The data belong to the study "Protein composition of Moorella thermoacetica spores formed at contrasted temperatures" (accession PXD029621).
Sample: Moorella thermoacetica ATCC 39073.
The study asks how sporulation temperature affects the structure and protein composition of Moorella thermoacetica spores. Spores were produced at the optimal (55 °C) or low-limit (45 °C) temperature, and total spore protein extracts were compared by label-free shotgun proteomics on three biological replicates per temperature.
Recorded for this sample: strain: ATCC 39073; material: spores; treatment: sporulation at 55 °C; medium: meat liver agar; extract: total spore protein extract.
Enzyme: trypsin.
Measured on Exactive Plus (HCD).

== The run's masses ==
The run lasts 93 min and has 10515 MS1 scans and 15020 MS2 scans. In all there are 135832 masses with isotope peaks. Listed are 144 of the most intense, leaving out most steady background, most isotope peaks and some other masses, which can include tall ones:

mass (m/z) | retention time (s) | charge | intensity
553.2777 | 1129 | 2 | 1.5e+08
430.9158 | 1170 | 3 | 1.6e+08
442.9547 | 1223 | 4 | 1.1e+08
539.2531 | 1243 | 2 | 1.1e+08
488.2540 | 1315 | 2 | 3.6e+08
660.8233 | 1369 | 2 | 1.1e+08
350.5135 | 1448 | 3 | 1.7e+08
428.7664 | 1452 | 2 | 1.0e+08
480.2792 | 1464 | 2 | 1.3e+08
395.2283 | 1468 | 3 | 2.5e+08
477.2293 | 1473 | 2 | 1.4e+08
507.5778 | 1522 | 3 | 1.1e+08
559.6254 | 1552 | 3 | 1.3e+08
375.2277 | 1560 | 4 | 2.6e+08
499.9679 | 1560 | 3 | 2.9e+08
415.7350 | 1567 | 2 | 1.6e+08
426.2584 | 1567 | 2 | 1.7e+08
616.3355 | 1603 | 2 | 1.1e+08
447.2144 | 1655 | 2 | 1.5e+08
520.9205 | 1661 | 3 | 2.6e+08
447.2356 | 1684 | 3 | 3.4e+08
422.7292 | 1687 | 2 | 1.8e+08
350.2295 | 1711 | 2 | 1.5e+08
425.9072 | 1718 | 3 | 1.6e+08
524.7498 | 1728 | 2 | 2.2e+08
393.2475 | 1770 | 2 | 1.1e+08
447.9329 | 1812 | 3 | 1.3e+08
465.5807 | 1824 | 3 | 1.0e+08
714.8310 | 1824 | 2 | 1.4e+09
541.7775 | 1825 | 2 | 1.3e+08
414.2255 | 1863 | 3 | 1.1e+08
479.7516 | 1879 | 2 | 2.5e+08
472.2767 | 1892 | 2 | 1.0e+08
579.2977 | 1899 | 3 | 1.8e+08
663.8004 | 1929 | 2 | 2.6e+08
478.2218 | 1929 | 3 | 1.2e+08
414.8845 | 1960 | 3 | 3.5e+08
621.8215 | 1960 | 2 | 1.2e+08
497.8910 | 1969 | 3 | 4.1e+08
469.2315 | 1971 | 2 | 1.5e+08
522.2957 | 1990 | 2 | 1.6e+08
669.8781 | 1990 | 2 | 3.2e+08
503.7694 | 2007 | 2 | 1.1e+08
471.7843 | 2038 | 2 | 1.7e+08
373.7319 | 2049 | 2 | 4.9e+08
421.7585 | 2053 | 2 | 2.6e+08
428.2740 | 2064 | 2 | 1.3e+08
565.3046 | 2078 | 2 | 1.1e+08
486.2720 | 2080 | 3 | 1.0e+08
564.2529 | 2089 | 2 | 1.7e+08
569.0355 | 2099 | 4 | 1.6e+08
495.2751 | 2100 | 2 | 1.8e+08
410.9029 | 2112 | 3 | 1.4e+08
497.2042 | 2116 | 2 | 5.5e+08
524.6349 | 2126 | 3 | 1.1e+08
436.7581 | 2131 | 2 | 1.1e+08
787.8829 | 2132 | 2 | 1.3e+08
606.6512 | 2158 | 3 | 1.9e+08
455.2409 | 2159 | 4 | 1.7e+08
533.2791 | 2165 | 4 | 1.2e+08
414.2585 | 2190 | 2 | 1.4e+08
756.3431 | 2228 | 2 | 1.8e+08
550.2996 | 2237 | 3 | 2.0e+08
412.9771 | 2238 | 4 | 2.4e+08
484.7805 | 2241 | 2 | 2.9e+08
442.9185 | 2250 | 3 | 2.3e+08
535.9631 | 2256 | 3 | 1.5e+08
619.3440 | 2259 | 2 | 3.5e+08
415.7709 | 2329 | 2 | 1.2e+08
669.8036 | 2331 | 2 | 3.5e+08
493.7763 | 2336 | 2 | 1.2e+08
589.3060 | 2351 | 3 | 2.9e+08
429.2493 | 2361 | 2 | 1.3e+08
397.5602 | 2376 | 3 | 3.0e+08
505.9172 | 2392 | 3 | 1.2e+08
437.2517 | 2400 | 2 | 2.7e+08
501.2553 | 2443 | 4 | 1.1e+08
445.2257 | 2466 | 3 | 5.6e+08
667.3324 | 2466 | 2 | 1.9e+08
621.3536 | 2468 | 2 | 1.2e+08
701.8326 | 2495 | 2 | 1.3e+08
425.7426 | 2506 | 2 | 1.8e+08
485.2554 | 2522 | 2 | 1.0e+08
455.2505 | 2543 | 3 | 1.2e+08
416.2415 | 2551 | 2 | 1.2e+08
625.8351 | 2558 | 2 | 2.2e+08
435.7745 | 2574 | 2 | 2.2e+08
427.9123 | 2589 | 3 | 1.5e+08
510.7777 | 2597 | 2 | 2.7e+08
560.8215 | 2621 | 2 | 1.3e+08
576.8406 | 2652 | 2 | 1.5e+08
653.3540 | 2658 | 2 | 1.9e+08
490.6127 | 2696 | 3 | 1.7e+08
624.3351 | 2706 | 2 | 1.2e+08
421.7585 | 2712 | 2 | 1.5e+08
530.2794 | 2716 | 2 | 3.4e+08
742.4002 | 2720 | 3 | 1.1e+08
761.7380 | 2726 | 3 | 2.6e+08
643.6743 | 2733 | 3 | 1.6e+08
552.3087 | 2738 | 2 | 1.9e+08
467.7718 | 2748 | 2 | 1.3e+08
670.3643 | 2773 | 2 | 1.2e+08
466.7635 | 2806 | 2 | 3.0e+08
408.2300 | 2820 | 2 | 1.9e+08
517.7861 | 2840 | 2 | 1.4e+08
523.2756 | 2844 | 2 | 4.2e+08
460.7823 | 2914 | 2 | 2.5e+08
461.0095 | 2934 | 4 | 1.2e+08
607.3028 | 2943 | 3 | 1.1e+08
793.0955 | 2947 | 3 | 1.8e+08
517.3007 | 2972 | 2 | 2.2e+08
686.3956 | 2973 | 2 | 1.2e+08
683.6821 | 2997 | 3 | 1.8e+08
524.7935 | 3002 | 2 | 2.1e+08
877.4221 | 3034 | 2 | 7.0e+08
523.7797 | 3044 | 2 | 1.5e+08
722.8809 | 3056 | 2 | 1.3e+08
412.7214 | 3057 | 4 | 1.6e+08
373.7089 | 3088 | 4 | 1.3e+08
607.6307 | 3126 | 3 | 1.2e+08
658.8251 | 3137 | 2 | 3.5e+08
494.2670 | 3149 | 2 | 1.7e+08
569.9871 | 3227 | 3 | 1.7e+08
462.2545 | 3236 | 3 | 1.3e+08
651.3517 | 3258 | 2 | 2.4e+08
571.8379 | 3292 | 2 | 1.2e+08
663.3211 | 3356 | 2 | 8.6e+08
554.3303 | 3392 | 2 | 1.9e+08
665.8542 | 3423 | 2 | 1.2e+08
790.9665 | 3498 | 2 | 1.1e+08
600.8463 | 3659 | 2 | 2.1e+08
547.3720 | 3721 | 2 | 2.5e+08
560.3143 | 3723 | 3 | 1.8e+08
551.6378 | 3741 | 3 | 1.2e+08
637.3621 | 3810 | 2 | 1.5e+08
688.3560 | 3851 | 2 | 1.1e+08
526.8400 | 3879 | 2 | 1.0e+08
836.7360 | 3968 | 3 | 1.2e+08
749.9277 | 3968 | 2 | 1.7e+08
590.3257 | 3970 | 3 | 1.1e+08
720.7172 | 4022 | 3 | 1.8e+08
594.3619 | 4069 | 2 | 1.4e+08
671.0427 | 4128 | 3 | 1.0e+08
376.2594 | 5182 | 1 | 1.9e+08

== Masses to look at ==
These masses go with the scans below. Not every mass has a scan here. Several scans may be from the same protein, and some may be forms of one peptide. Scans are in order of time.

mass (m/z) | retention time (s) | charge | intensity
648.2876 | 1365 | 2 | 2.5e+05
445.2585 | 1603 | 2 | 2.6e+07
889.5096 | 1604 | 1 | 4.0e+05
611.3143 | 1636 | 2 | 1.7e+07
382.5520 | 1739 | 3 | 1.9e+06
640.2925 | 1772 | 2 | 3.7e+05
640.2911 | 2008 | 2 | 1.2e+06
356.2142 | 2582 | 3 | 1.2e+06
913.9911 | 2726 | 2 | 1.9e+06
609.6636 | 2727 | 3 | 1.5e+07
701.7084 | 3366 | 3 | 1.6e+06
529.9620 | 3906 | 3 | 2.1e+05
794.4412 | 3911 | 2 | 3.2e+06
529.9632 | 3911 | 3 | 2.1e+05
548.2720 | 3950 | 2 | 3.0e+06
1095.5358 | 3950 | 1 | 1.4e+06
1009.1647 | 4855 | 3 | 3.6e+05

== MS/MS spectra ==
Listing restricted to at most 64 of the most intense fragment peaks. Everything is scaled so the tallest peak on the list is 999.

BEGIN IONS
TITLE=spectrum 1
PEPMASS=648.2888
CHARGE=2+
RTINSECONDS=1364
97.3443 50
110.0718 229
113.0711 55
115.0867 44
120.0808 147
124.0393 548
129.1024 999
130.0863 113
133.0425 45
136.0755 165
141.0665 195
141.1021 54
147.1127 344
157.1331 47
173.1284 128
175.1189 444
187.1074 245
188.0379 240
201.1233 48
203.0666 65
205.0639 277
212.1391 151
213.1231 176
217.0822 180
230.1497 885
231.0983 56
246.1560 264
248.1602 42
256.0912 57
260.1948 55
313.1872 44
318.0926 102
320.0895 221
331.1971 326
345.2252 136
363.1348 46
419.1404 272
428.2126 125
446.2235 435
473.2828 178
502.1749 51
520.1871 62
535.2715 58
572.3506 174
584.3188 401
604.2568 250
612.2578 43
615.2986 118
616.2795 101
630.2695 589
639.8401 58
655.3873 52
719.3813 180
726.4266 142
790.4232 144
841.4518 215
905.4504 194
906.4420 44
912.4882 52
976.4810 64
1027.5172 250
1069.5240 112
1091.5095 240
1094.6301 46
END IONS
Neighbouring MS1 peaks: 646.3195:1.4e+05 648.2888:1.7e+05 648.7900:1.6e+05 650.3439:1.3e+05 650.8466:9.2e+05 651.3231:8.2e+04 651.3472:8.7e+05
Ions assigned: y1 = 175.1189 | y2 = 246.1560 | y3 = 345.2252 | y4 = 473.2828 | y5 = 572.3506 | y6 = 719.3813 | y7 = 790.4232 | y8 = 905.4504 | y9 = 976.4810 | y10 = 1091.5095 | b2 = 205.0639 | b3 = 320.0895 | y6-CH4SO = 655.3873 | y7-CH4SO = 726.4266 | y8-CH4SO = 841.4518 | y9-CH4SO = 912.4882 | y10-CH4SO = 1027.5172 | b2-CH4SO = 141.0665 | b3-CH4SO = 256.0912
What it could be:
1) GM(ox)DADAM(ox)VQVAR | confident, 99%

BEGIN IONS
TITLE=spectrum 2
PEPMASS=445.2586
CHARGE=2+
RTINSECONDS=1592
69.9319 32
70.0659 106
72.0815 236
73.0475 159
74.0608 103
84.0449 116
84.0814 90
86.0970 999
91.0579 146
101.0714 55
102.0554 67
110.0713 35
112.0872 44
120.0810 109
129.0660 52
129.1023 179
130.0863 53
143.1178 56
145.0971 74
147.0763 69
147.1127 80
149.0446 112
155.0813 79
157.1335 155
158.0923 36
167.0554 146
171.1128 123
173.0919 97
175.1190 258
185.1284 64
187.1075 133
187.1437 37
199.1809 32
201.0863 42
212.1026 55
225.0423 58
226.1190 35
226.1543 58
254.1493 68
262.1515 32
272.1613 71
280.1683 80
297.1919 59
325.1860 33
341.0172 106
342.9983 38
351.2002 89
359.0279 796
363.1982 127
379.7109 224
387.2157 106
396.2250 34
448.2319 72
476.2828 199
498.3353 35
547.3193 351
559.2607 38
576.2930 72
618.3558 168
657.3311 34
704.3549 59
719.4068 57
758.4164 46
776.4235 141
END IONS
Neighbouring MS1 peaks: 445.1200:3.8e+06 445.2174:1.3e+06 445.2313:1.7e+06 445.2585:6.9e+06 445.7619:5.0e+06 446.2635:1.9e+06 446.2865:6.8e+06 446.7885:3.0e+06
Ions assigned: y1 = 175.1190 | y2 = 262.1515 | y3 = 363.1982 | y4 = 476.2828 | y5 = 547.3193 | y6 = 618.3558 | y7 = 719.4068 | y8 = 776.4235 | b2 = 171.1128 | b3 = 272.1613 | y1-NH3 = 158.0923 | y7-H2O++ = 351.2002 | y8-H2O = 758.4164 | y8-H2O++ = 379.7109 | b3-H2O = 254.1493 | b4-H2O = 325.1860 | b5-H2O = 396.2250 | a2 = 143.1178 | TA-CO internal = 145.0971 | TA-H2O internal = 155.0813 | AL-CO internal = 157.1335 | TA internal = 173.0919 | AL internal = 185.1284 | immonium T = 74.0608 | immonium L/I = 86.0970 | immonium R-NH3 = 112.0872
What it could be:
1) LGTAALTSR | confident, 99%

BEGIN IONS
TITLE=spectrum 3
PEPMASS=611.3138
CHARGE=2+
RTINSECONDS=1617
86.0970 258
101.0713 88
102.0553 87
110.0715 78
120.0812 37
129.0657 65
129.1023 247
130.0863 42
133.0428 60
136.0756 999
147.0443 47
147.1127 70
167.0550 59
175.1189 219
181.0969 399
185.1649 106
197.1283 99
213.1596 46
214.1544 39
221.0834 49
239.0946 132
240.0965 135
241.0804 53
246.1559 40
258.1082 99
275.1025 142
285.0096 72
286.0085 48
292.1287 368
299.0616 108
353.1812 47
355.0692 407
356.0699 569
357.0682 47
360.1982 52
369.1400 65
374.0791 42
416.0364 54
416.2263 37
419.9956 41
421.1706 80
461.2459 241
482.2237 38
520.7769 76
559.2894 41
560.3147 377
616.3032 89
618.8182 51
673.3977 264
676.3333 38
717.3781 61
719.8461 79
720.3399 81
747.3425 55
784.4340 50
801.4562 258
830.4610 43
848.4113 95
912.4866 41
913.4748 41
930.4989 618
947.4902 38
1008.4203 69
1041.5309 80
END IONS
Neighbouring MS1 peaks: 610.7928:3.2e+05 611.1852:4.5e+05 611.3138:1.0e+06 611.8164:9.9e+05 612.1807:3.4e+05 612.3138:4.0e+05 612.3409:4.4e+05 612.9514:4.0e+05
Ions assigned: y1 = 175.1189 | y2 = 246.1559 | y3 = 360.1982 | y4 = 461.2459 | y5 = 560.3147 | y6 = 673.3977 | y7 = 801.4562 | y8 = 930.4989 | b2 = 292.1287 | b3 = 421.1706 | y7-NH3 = 784.4340 | y8-H2O = 912.4866 | y8-NH3 = 913.4748 | y9-NH3 = 1041.5309 | y9-H2O++ = 520.7769 | b2-NH3 = 275.1025 | IV-CO internal = 185.1649 | IV internal = 213.1596 | QE-H2O internal = 240.0965 | QE internal = 258.1082 | immonium L/I = 86.0970 | immonium Q = 101.0713 | immonium E = 102.0553 | immonium Y = 136.0756
What it could be:
1) YQEQIVTNAR | confident, 99%

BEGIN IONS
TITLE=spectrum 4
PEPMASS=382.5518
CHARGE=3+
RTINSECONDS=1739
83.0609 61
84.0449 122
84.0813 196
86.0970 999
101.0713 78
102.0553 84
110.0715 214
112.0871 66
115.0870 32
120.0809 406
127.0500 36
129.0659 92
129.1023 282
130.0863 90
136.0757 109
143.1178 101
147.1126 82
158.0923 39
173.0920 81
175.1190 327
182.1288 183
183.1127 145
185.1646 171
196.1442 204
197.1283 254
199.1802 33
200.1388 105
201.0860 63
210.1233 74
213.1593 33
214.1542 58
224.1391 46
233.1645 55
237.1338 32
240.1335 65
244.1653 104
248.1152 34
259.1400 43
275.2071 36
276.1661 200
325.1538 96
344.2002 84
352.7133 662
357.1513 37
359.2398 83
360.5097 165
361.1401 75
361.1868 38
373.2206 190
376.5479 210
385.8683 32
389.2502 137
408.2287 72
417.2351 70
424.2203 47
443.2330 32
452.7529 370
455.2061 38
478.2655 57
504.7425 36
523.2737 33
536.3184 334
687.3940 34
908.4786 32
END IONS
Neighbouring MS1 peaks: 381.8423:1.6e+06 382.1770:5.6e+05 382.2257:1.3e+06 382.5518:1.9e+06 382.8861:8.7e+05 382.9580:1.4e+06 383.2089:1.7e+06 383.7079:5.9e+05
Ions assigned: y1 = 175.1190 | y5++ = 352.7133 | y6++ = 417.2351 | y7++ = 452.7529 | y1-NH3 = 158.0923 | y5-NH3 = 687.3940 | y5-NH3++ = 344.2002 | y6-H2O++ = 408.2287 | b2-H2O = 224.1391 | b4-H2O = 424.2203 | a1 = 101.0713 | a2 = 214.1542 | parent-H2O+++ = 376.5479 | immonium E-H2O = 84.0449 | immonium L/I = 86.0970 | immonium E = 102.0553 | immonium R-NH3 = 112.0871 | immonium Y = 136.0757
What it could be:
1) QIAEPYIRR | confident, 99%

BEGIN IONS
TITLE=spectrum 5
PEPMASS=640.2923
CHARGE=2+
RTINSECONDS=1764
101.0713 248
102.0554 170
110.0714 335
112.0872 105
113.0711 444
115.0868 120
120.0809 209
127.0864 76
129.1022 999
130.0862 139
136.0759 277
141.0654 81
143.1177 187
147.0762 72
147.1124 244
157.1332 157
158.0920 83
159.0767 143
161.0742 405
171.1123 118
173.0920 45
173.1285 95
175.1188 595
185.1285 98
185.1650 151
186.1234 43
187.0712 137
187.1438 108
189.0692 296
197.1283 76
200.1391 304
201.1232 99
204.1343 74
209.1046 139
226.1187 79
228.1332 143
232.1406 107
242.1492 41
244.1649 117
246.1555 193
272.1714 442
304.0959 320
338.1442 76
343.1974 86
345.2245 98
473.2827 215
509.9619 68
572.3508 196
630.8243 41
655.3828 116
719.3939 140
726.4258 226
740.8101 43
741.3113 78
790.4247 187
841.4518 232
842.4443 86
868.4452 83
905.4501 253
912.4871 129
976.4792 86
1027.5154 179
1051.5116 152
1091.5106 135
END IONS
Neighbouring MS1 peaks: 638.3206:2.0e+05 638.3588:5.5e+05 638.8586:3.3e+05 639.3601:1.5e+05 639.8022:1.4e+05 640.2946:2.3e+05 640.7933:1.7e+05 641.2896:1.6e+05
Relative to scan 1, this peptide measures about 15.99 Da lighter. Recurring here: that scan's y2, y3, y4, y5, y7, y8, y9 and y10. Shifted by that mass: scan 1's b2 to 189.0692, b3 to 304.0959.
Ions assigned: y1 = 175.1188 | y2 = 246.1555 | y3 = 345.2245 | y4 = 473.2827 | y5 = 572.3508 | y7 = 790.4247 | y8 = 905.4501 | y9 = 976.4792 | y10 = 1091.5106 | b2 = 189.0692 | b3 = 304.0959 | y1-NH3 = 158.0920 | y7-CH4SO = 726.4258 | y8-CH4SO = 841.4518 | y9-CH4SO = 912.4871 | y10-CH4SO = 1027.5154 | a2 = 161.0742 | immonium Q = 101.0713 | immonium R-NH3 = 112.0872
What it could be:
1) GMDADAM(ox)VQVAR | confident, 99%

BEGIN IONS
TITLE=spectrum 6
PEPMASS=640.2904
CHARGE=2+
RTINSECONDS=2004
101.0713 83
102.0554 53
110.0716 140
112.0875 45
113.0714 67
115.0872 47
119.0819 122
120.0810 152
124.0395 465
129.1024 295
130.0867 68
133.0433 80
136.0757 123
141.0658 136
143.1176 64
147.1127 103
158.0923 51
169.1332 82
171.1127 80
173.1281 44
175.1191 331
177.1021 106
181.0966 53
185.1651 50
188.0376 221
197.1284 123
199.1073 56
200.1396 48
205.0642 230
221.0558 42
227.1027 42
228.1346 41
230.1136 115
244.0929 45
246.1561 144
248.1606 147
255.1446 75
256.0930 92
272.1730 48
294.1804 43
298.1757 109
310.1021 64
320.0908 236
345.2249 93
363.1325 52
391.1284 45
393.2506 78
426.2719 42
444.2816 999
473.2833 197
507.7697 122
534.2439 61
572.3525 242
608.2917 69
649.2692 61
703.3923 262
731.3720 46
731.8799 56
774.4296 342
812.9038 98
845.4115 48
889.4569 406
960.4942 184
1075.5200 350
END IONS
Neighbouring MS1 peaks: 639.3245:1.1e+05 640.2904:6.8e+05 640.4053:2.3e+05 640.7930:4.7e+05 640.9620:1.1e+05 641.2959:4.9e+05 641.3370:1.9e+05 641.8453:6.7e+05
Same precursor as scan 5, but 4 min later. A modification may sit on another residue here, which would move the fragments between the two sites. Recurring here: that scan's y1, y2, y3, y4 and y5.
Ions assigned: y1 = 175.1191 | y2 = 246.1561 | y3 = 345.2249 | y4 = 473.2833 | y5 = 572.3525 | y6 = 703.3923 | y7 = 774.4296 | y8 = 889.4569 | y9 = 960.4942 | y10 = 1075.5200 | b2 = 205.0642 | b3 = 320.0908 | b4 = 391.1284 | y1-NH3 = 158.0923 | b2-CH4SO = 141.0658 | b3-CH4SO = 256.0930 | a4 = 363.1325 | parent-CH4SO++ = 608.2917 | immonium Q = 101.0713 | immonium R-NH3 = 112.0875
What it could be:
1) GM(ox)DADAMVQVAR | confident, 99%

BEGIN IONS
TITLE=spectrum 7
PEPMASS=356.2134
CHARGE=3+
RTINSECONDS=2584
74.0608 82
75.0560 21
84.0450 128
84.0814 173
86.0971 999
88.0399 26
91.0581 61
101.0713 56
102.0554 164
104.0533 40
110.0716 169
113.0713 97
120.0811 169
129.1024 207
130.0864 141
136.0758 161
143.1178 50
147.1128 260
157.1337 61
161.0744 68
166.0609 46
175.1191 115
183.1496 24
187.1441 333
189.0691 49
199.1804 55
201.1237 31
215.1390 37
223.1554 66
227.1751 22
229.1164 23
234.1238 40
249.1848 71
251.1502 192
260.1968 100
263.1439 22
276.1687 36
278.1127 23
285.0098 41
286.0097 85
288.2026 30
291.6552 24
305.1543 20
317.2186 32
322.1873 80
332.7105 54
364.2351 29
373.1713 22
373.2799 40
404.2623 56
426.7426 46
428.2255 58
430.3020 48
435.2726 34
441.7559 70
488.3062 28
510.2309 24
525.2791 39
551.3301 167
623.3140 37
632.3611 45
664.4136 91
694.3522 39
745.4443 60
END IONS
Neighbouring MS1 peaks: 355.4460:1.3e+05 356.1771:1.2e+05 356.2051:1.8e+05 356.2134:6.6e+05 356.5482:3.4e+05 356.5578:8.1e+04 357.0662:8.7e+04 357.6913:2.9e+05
Ions assigned: y1 = 147.1128 | y1++ = 74.0608 | y2 = 260.1968 | y3 = 373.2799 | y3++ = 187.1441 | y4 = 488.3062 | y6 = 632.3611 | y7 = 745.4443 | y8++ = 441.7559 | b3 = 322.1873 | b4 = 435.2726 | b7 = 694.3522 | y1-H2O = 129.1024 | y1-NH3 = 130.0864 | a2 = 157.1337 | LI-CO internal = 199.1804 | DL-CO internal = 201.1237 | LH-CO internal = 223.1554 | LI internal = 227.1751 | DL internal = 229.1164 | LH internal = 251.1502 | LHL internal = 364.2351 | LGSD internal = 373.1713 | immonium K-NH3 = 84.0814 | immonium L/I = 86.0971 | immonium D = 88.0399 | immonium H = 110.0716
What it could be:
1) ALHLGSDLIK | confident, 99%

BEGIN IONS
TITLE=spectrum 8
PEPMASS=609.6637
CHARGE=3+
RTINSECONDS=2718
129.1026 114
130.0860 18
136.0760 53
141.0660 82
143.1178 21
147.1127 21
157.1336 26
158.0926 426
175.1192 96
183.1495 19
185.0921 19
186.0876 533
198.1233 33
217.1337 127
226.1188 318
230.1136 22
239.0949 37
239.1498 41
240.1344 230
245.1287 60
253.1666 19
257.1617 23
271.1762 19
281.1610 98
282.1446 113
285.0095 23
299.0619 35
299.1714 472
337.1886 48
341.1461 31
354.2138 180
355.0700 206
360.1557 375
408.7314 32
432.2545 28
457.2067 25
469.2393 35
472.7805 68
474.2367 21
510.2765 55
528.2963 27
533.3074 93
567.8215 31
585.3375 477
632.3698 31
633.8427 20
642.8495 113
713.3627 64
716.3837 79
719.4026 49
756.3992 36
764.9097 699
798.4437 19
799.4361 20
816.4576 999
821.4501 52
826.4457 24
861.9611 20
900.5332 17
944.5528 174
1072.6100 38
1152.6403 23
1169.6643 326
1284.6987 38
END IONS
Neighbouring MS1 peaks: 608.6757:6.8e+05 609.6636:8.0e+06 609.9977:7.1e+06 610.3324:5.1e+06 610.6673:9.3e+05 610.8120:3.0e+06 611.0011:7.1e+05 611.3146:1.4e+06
Ions assigned: y1 = 175.1192 | y4 = 432.2545 | y5 = 533.3074 | y6 = 632.3698 | y7 = 719.4026 | y8 = 816.4576 | y8++ = 408.7314 | y9 = 944.5528 | y9++ = 472.7805 | y10 = 1072.6100 | y11 = 1169.6643 | y11++ = 585.3375 | y12 = 1284.6987 | y12++ = 642.8495 | y13++ = 716.3837 | y14++ = 764.9097 | y14+++ = 510.2765 | y15++ = 821.4501 | b2 = 186.0876 | b3 = 299.1714 | y8-H2O = 798.4437 | y8-NH3 = 799.4361 | y10-NH3++ = 528.2963 | y11-NH3 = 1152.6403 | y12-H2O++ = 633.8427 | y14-NH3++ = 756.3992 | b3-H2O = 281.1610 | b3-NH3 = 282.1446 | a2 = 158.0926 | a3 = 271.1762 | PS internal = 185.0921 | PQ-CO internal = 198.1233 | PF-CO internal = 217.1337 | PQ internal = 226.1188 | PF internal = 245.1287 | QK internal = 257.1617 | DPQ internal = 341.1461 | PQK internal = 354.2138 | PFD internal = 360.1557 | PFDP internal = 457.2067 | DPQK internal = 469.2393 | PFDPQK internal = 713.3627
What it could be:
1) NAIPFDPQKPSVTSGIR | confident, 99%

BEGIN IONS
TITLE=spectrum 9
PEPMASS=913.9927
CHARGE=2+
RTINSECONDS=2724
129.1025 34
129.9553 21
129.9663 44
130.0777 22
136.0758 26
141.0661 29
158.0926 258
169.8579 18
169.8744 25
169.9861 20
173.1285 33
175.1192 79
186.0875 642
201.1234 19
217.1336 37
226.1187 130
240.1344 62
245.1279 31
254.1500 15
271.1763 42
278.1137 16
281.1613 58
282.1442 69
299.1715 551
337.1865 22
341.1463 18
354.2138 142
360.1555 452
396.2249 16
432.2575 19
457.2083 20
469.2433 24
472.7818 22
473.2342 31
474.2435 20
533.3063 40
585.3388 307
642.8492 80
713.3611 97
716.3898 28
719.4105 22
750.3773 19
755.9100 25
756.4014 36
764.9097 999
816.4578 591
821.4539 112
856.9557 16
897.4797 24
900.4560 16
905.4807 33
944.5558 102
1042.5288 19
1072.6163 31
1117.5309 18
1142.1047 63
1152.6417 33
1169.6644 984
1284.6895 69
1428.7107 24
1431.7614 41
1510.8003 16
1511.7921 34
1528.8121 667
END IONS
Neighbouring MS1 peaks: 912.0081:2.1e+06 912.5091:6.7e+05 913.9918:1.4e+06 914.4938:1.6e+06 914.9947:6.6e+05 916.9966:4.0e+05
Same neutral mass as scan 8, at another charge and at about the same time. Shared peaks include that scan's y10, y11, y11++, y12, y12++, y13++, y14++ and y15++.
Ions assigned: y1 = 175.1192 | y4 = 432.2575 | y5 = 533.3063 | y7 = 719.4105 | y8 = 816.4578 | y9 = 944.5558 | y9++ = 472.7818 | y10 = 1072.6163 | y11 = 1169.6644 | y11++ = 585.3388 | y12 = 1284.6895 | y12++ = 642.8492 | y13 = 1431.7614 | y13++ = 716.3898 | y14 = 1528.8121 | y14++ = 764.9097 | y15++ = 821.4539 | b2 = 186.0875 | b3 = 299.1715 | b4 = 396.2249 | y11-NH3 = 1152.6417 | y14-H2O = 1510.8003 | y14-NH3 = 1511.7921 | y14-H2O++ = 755.9100 | y14-NH3++ = 756.4014 | b3-H2O = 281.1613 | b3-NH3 = 282.1442 | a2 = 158.0926 | a3 = 271.1763 | parent-NH3++ = 905.4807 | VT-CO internal = 173.1285 | VT internal = 201.1234 | PF-CO internal = 217.1336 | PQ internal = 226.1187 | PF internal = 245.1279 | DPQ internal = 341.1463 | PQK internal = 354.2138 | PFD internal = 360.1555 | PFDP internal = 457.2083 | DPQK internal = 469.2433 | PFDPQK internal = 713.3611
What it could be:
1) NAIPFDPQKPSVTSGIR | confident, 99%

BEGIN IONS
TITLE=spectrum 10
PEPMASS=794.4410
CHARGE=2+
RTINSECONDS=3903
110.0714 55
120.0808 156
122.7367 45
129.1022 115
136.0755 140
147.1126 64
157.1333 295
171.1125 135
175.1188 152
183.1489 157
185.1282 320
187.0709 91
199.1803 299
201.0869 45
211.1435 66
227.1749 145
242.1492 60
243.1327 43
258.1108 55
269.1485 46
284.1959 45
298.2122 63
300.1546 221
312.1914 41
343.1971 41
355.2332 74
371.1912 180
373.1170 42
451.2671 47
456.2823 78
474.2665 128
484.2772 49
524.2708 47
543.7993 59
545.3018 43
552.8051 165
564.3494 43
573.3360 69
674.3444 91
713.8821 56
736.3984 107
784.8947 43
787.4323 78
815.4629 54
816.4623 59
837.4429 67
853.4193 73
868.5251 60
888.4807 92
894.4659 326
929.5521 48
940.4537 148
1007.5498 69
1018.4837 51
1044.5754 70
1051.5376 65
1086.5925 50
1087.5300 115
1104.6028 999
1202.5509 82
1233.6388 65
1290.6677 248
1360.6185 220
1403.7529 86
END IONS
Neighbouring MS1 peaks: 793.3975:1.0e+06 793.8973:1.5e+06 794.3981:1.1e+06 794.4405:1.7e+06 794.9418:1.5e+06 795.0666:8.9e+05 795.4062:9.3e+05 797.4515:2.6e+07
Ions assigned: y4 = 474.2665 | y5 = 573.3360 | y6 = 736.3984 | y7 = 837.4429 | y8 = 894.4659 | y9 = 1007.5498 | y10 = 1104.6028 | y10++ = 552.8051 | y11 = 1233.6388 | y12 = 1290.6677 | y13 = 1403.7529 | b2 = 185.1282 | b3 = 298.2122 | b4 = 355.2332 | b5 = 484.2772 | y2-H2O = 243.1327 | y10-H2O = 1086.5925 | y10-H2O++ = 543.7993 | a2 = 157.1333 | a5 = 456.2823 | LG internal = 171.1125 | PI-CO internal = 183.1489 | GE internal = 187.0709 | IL-CO internal = 199.1803 | PI internal = 211.1435 | IL internal = 227.1749 | ILG internal = 284.1959 | LGE internal = 300.1546 | immonium Y = 136.0755
What it could be:
1) AILGEPIGTYVGRLE | confident, 99%

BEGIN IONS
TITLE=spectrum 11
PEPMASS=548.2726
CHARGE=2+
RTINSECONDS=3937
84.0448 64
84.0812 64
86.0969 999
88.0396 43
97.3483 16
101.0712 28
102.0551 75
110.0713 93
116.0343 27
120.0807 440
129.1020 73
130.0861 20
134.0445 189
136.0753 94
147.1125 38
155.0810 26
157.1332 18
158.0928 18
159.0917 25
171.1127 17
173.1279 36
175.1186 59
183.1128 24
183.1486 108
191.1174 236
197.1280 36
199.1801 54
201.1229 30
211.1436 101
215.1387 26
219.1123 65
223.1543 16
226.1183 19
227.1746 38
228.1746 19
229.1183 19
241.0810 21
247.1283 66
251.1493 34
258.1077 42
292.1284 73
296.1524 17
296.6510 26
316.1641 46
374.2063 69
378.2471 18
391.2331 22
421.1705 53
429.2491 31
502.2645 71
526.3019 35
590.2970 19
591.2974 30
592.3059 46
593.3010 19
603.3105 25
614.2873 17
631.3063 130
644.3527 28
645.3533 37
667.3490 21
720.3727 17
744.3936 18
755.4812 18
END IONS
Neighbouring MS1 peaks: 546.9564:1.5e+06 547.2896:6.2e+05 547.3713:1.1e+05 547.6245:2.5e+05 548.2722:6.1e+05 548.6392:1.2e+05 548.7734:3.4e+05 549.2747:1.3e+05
Ions assigned: y1 = 134.0445 | y2 = 247.1283 | b2 = 219.1123 | b3 = 316.1641 | b4 = 429.2491 | b5 = 592.3059 | b6 = 720.3727 | y1-H2O = 116.0343 | y2-H2O = 229.1183 | a2 = 191.1174 | PL-CO internal = 183.1486 | PL internal = 211.1436 | QE internal = 258.1077 | YQ internal = 292.1284 | PLY internal = 374.2063 | YQE internal = 421.1705 | PLYQ internal = 502.2645 | PLYQE internal = 631.3063 | PLYQEL internal = 744.3936 | immonium E-H2O = 84.0448 | immonium L/I = 86.0969 | immonium D = 88.0396 | immonium Q = 101.0712 | immonium E = 102.0551 | immonium F = 120.0807 | immonium Y = 136.0753
What it could be:
1) AFPLYQELD | confident, 99%

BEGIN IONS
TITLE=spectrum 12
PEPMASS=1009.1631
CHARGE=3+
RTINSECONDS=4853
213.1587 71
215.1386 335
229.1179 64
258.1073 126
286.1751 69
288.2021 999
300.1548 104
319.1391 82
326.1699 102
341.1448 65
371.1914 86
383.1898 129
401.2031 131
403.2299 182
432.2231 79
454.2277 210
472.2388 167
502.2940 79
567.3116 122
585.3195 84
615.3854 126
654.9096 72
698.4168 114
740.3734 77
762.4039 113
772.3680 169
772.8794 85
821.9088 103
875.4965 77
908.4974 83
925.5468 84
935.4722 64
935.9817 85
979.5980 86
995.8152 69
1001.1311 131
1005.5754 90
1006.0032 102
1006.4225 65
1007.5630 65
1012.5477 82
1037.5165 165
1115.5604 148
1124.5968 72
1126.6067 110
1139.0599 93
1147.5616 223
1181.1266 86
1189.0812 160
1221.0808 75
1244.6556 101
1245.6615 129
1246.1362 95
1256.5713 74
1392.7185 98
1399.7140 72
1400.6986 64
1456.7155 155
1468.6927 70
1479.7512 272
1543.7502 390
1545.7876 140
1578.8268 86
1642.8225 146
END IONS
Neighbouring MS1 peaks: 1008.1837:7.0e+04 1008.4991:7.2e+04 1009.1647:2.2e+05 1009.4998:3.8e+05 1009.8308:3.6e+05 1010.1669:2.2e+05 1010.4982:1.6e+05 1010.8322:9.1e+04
Ions assigned: y2 = 288.2021 | y3 = 403.2299 | y4 = 502.2940 | y5 = 615.3854 | y6 = 762.4039 | y7 = 875.4965 | y8 = 1012.5477 | y9 = 1126.6067 | y12 = 1399.7140 | y13 = 1456.7155 | y14 = 1543.7502 | y14++ = 772.3680 | y15 = 1642.8225 | y15++ = 821.9088 | y17++ = 935.4722 | y19++ = 1037.5165 | y21++ = 1147.5616 | y22++ = 1221.0808 | b2 = 215.1386 | b3 = 286.1751 | b4 = 401.2031 | b5 = 472.2388 | b6 = 585.3195 | y6-CH4SO = 698.4168 | y13-CH4SO = 1392.7185 | y14-CH4SO = 1479.7512 | y14-CH4SO++ = 740.3734 | y15-CH4SO = 1578.8268 | y21-CH4SO++ = 1115.5604 | y21-NH3++ = 1139.0599 | y22-CH4SO++ = 1189.0812 | b4-H2O = 383.1898 | b5-H2O = 454.2277 | b6-H2O = 567.3116 | LV internal = 213.1587 | DL internal = 229.1179 | ADA internal = 258.1073 | LAD internal = 300.1548 | GFN internal = 319.1391 | LADA internal = 371.1914 | GFNL internal = 432.2231 | y17++ isotope = 935.9817
What it could be:
1) TLADALM(ox)GYGFNLVSGGTDNHLM(ox)LVDLR | confident, 99%

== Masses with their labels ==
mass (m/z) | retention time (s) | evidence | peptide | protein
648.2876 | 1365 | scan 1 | GM(ox)DADAM(ox)VQVAR | glyA
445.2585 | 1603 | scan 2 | LGTAALTSR | glyA
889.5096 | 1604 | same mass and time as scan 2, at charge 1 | LGTAALTSR | glyA
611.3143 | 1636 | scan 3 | YQEQIVTNAR | glyA
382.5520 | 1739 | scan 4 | QIAEPYIRR | pyrH
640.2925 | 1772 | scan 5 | GMDADAM(ox)VQVAR | glyA
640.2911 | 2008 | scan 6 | GM(ox)DADAMVQVAR | glyA
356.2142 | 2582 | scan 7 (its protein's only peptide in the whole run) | ALHLGSDLIK | panC (rests on one peptide)
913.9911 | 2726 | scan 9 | NAIPFDPQKPSVTSGIR | glyA
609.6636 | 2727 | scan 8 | NAIPFDPQKPSVTSGIR | glyA
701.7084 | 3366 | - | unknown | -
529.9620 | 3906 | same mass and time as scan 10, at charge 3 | AILGEPIGTYVGRLE | pyrH
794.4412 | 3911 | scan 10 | AILGEPIGTYVGRLE | pyrH
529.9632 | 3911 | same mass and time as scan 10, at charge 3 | AILGEPIGTYVGRLE | pyrH
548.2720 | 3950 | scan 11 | AFPLYQELD | glyA
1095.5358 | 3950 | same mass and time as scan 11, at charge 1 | AFPLYQELD | glyA
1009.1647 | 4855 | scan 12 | TLADALM(ox)GYGFNLVSGGTDNHLM(ox)LVDLR | glyA

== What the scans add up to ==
- Scans 1, 2, 3, 5, 6, 8, 9, 11 and 12: 6 peptides of Serine hydroxymethyltransferase (glyA, Q2RFW7). These scans cover residues 283-320, 343-380 and 408-416 of its 416 residues.
- Scans 4 and 10: 2 peptides of Uridylate kinase (pyrH, Q2RJP1). These scans cover residues 109-117 and 226-240 of its 240 residues.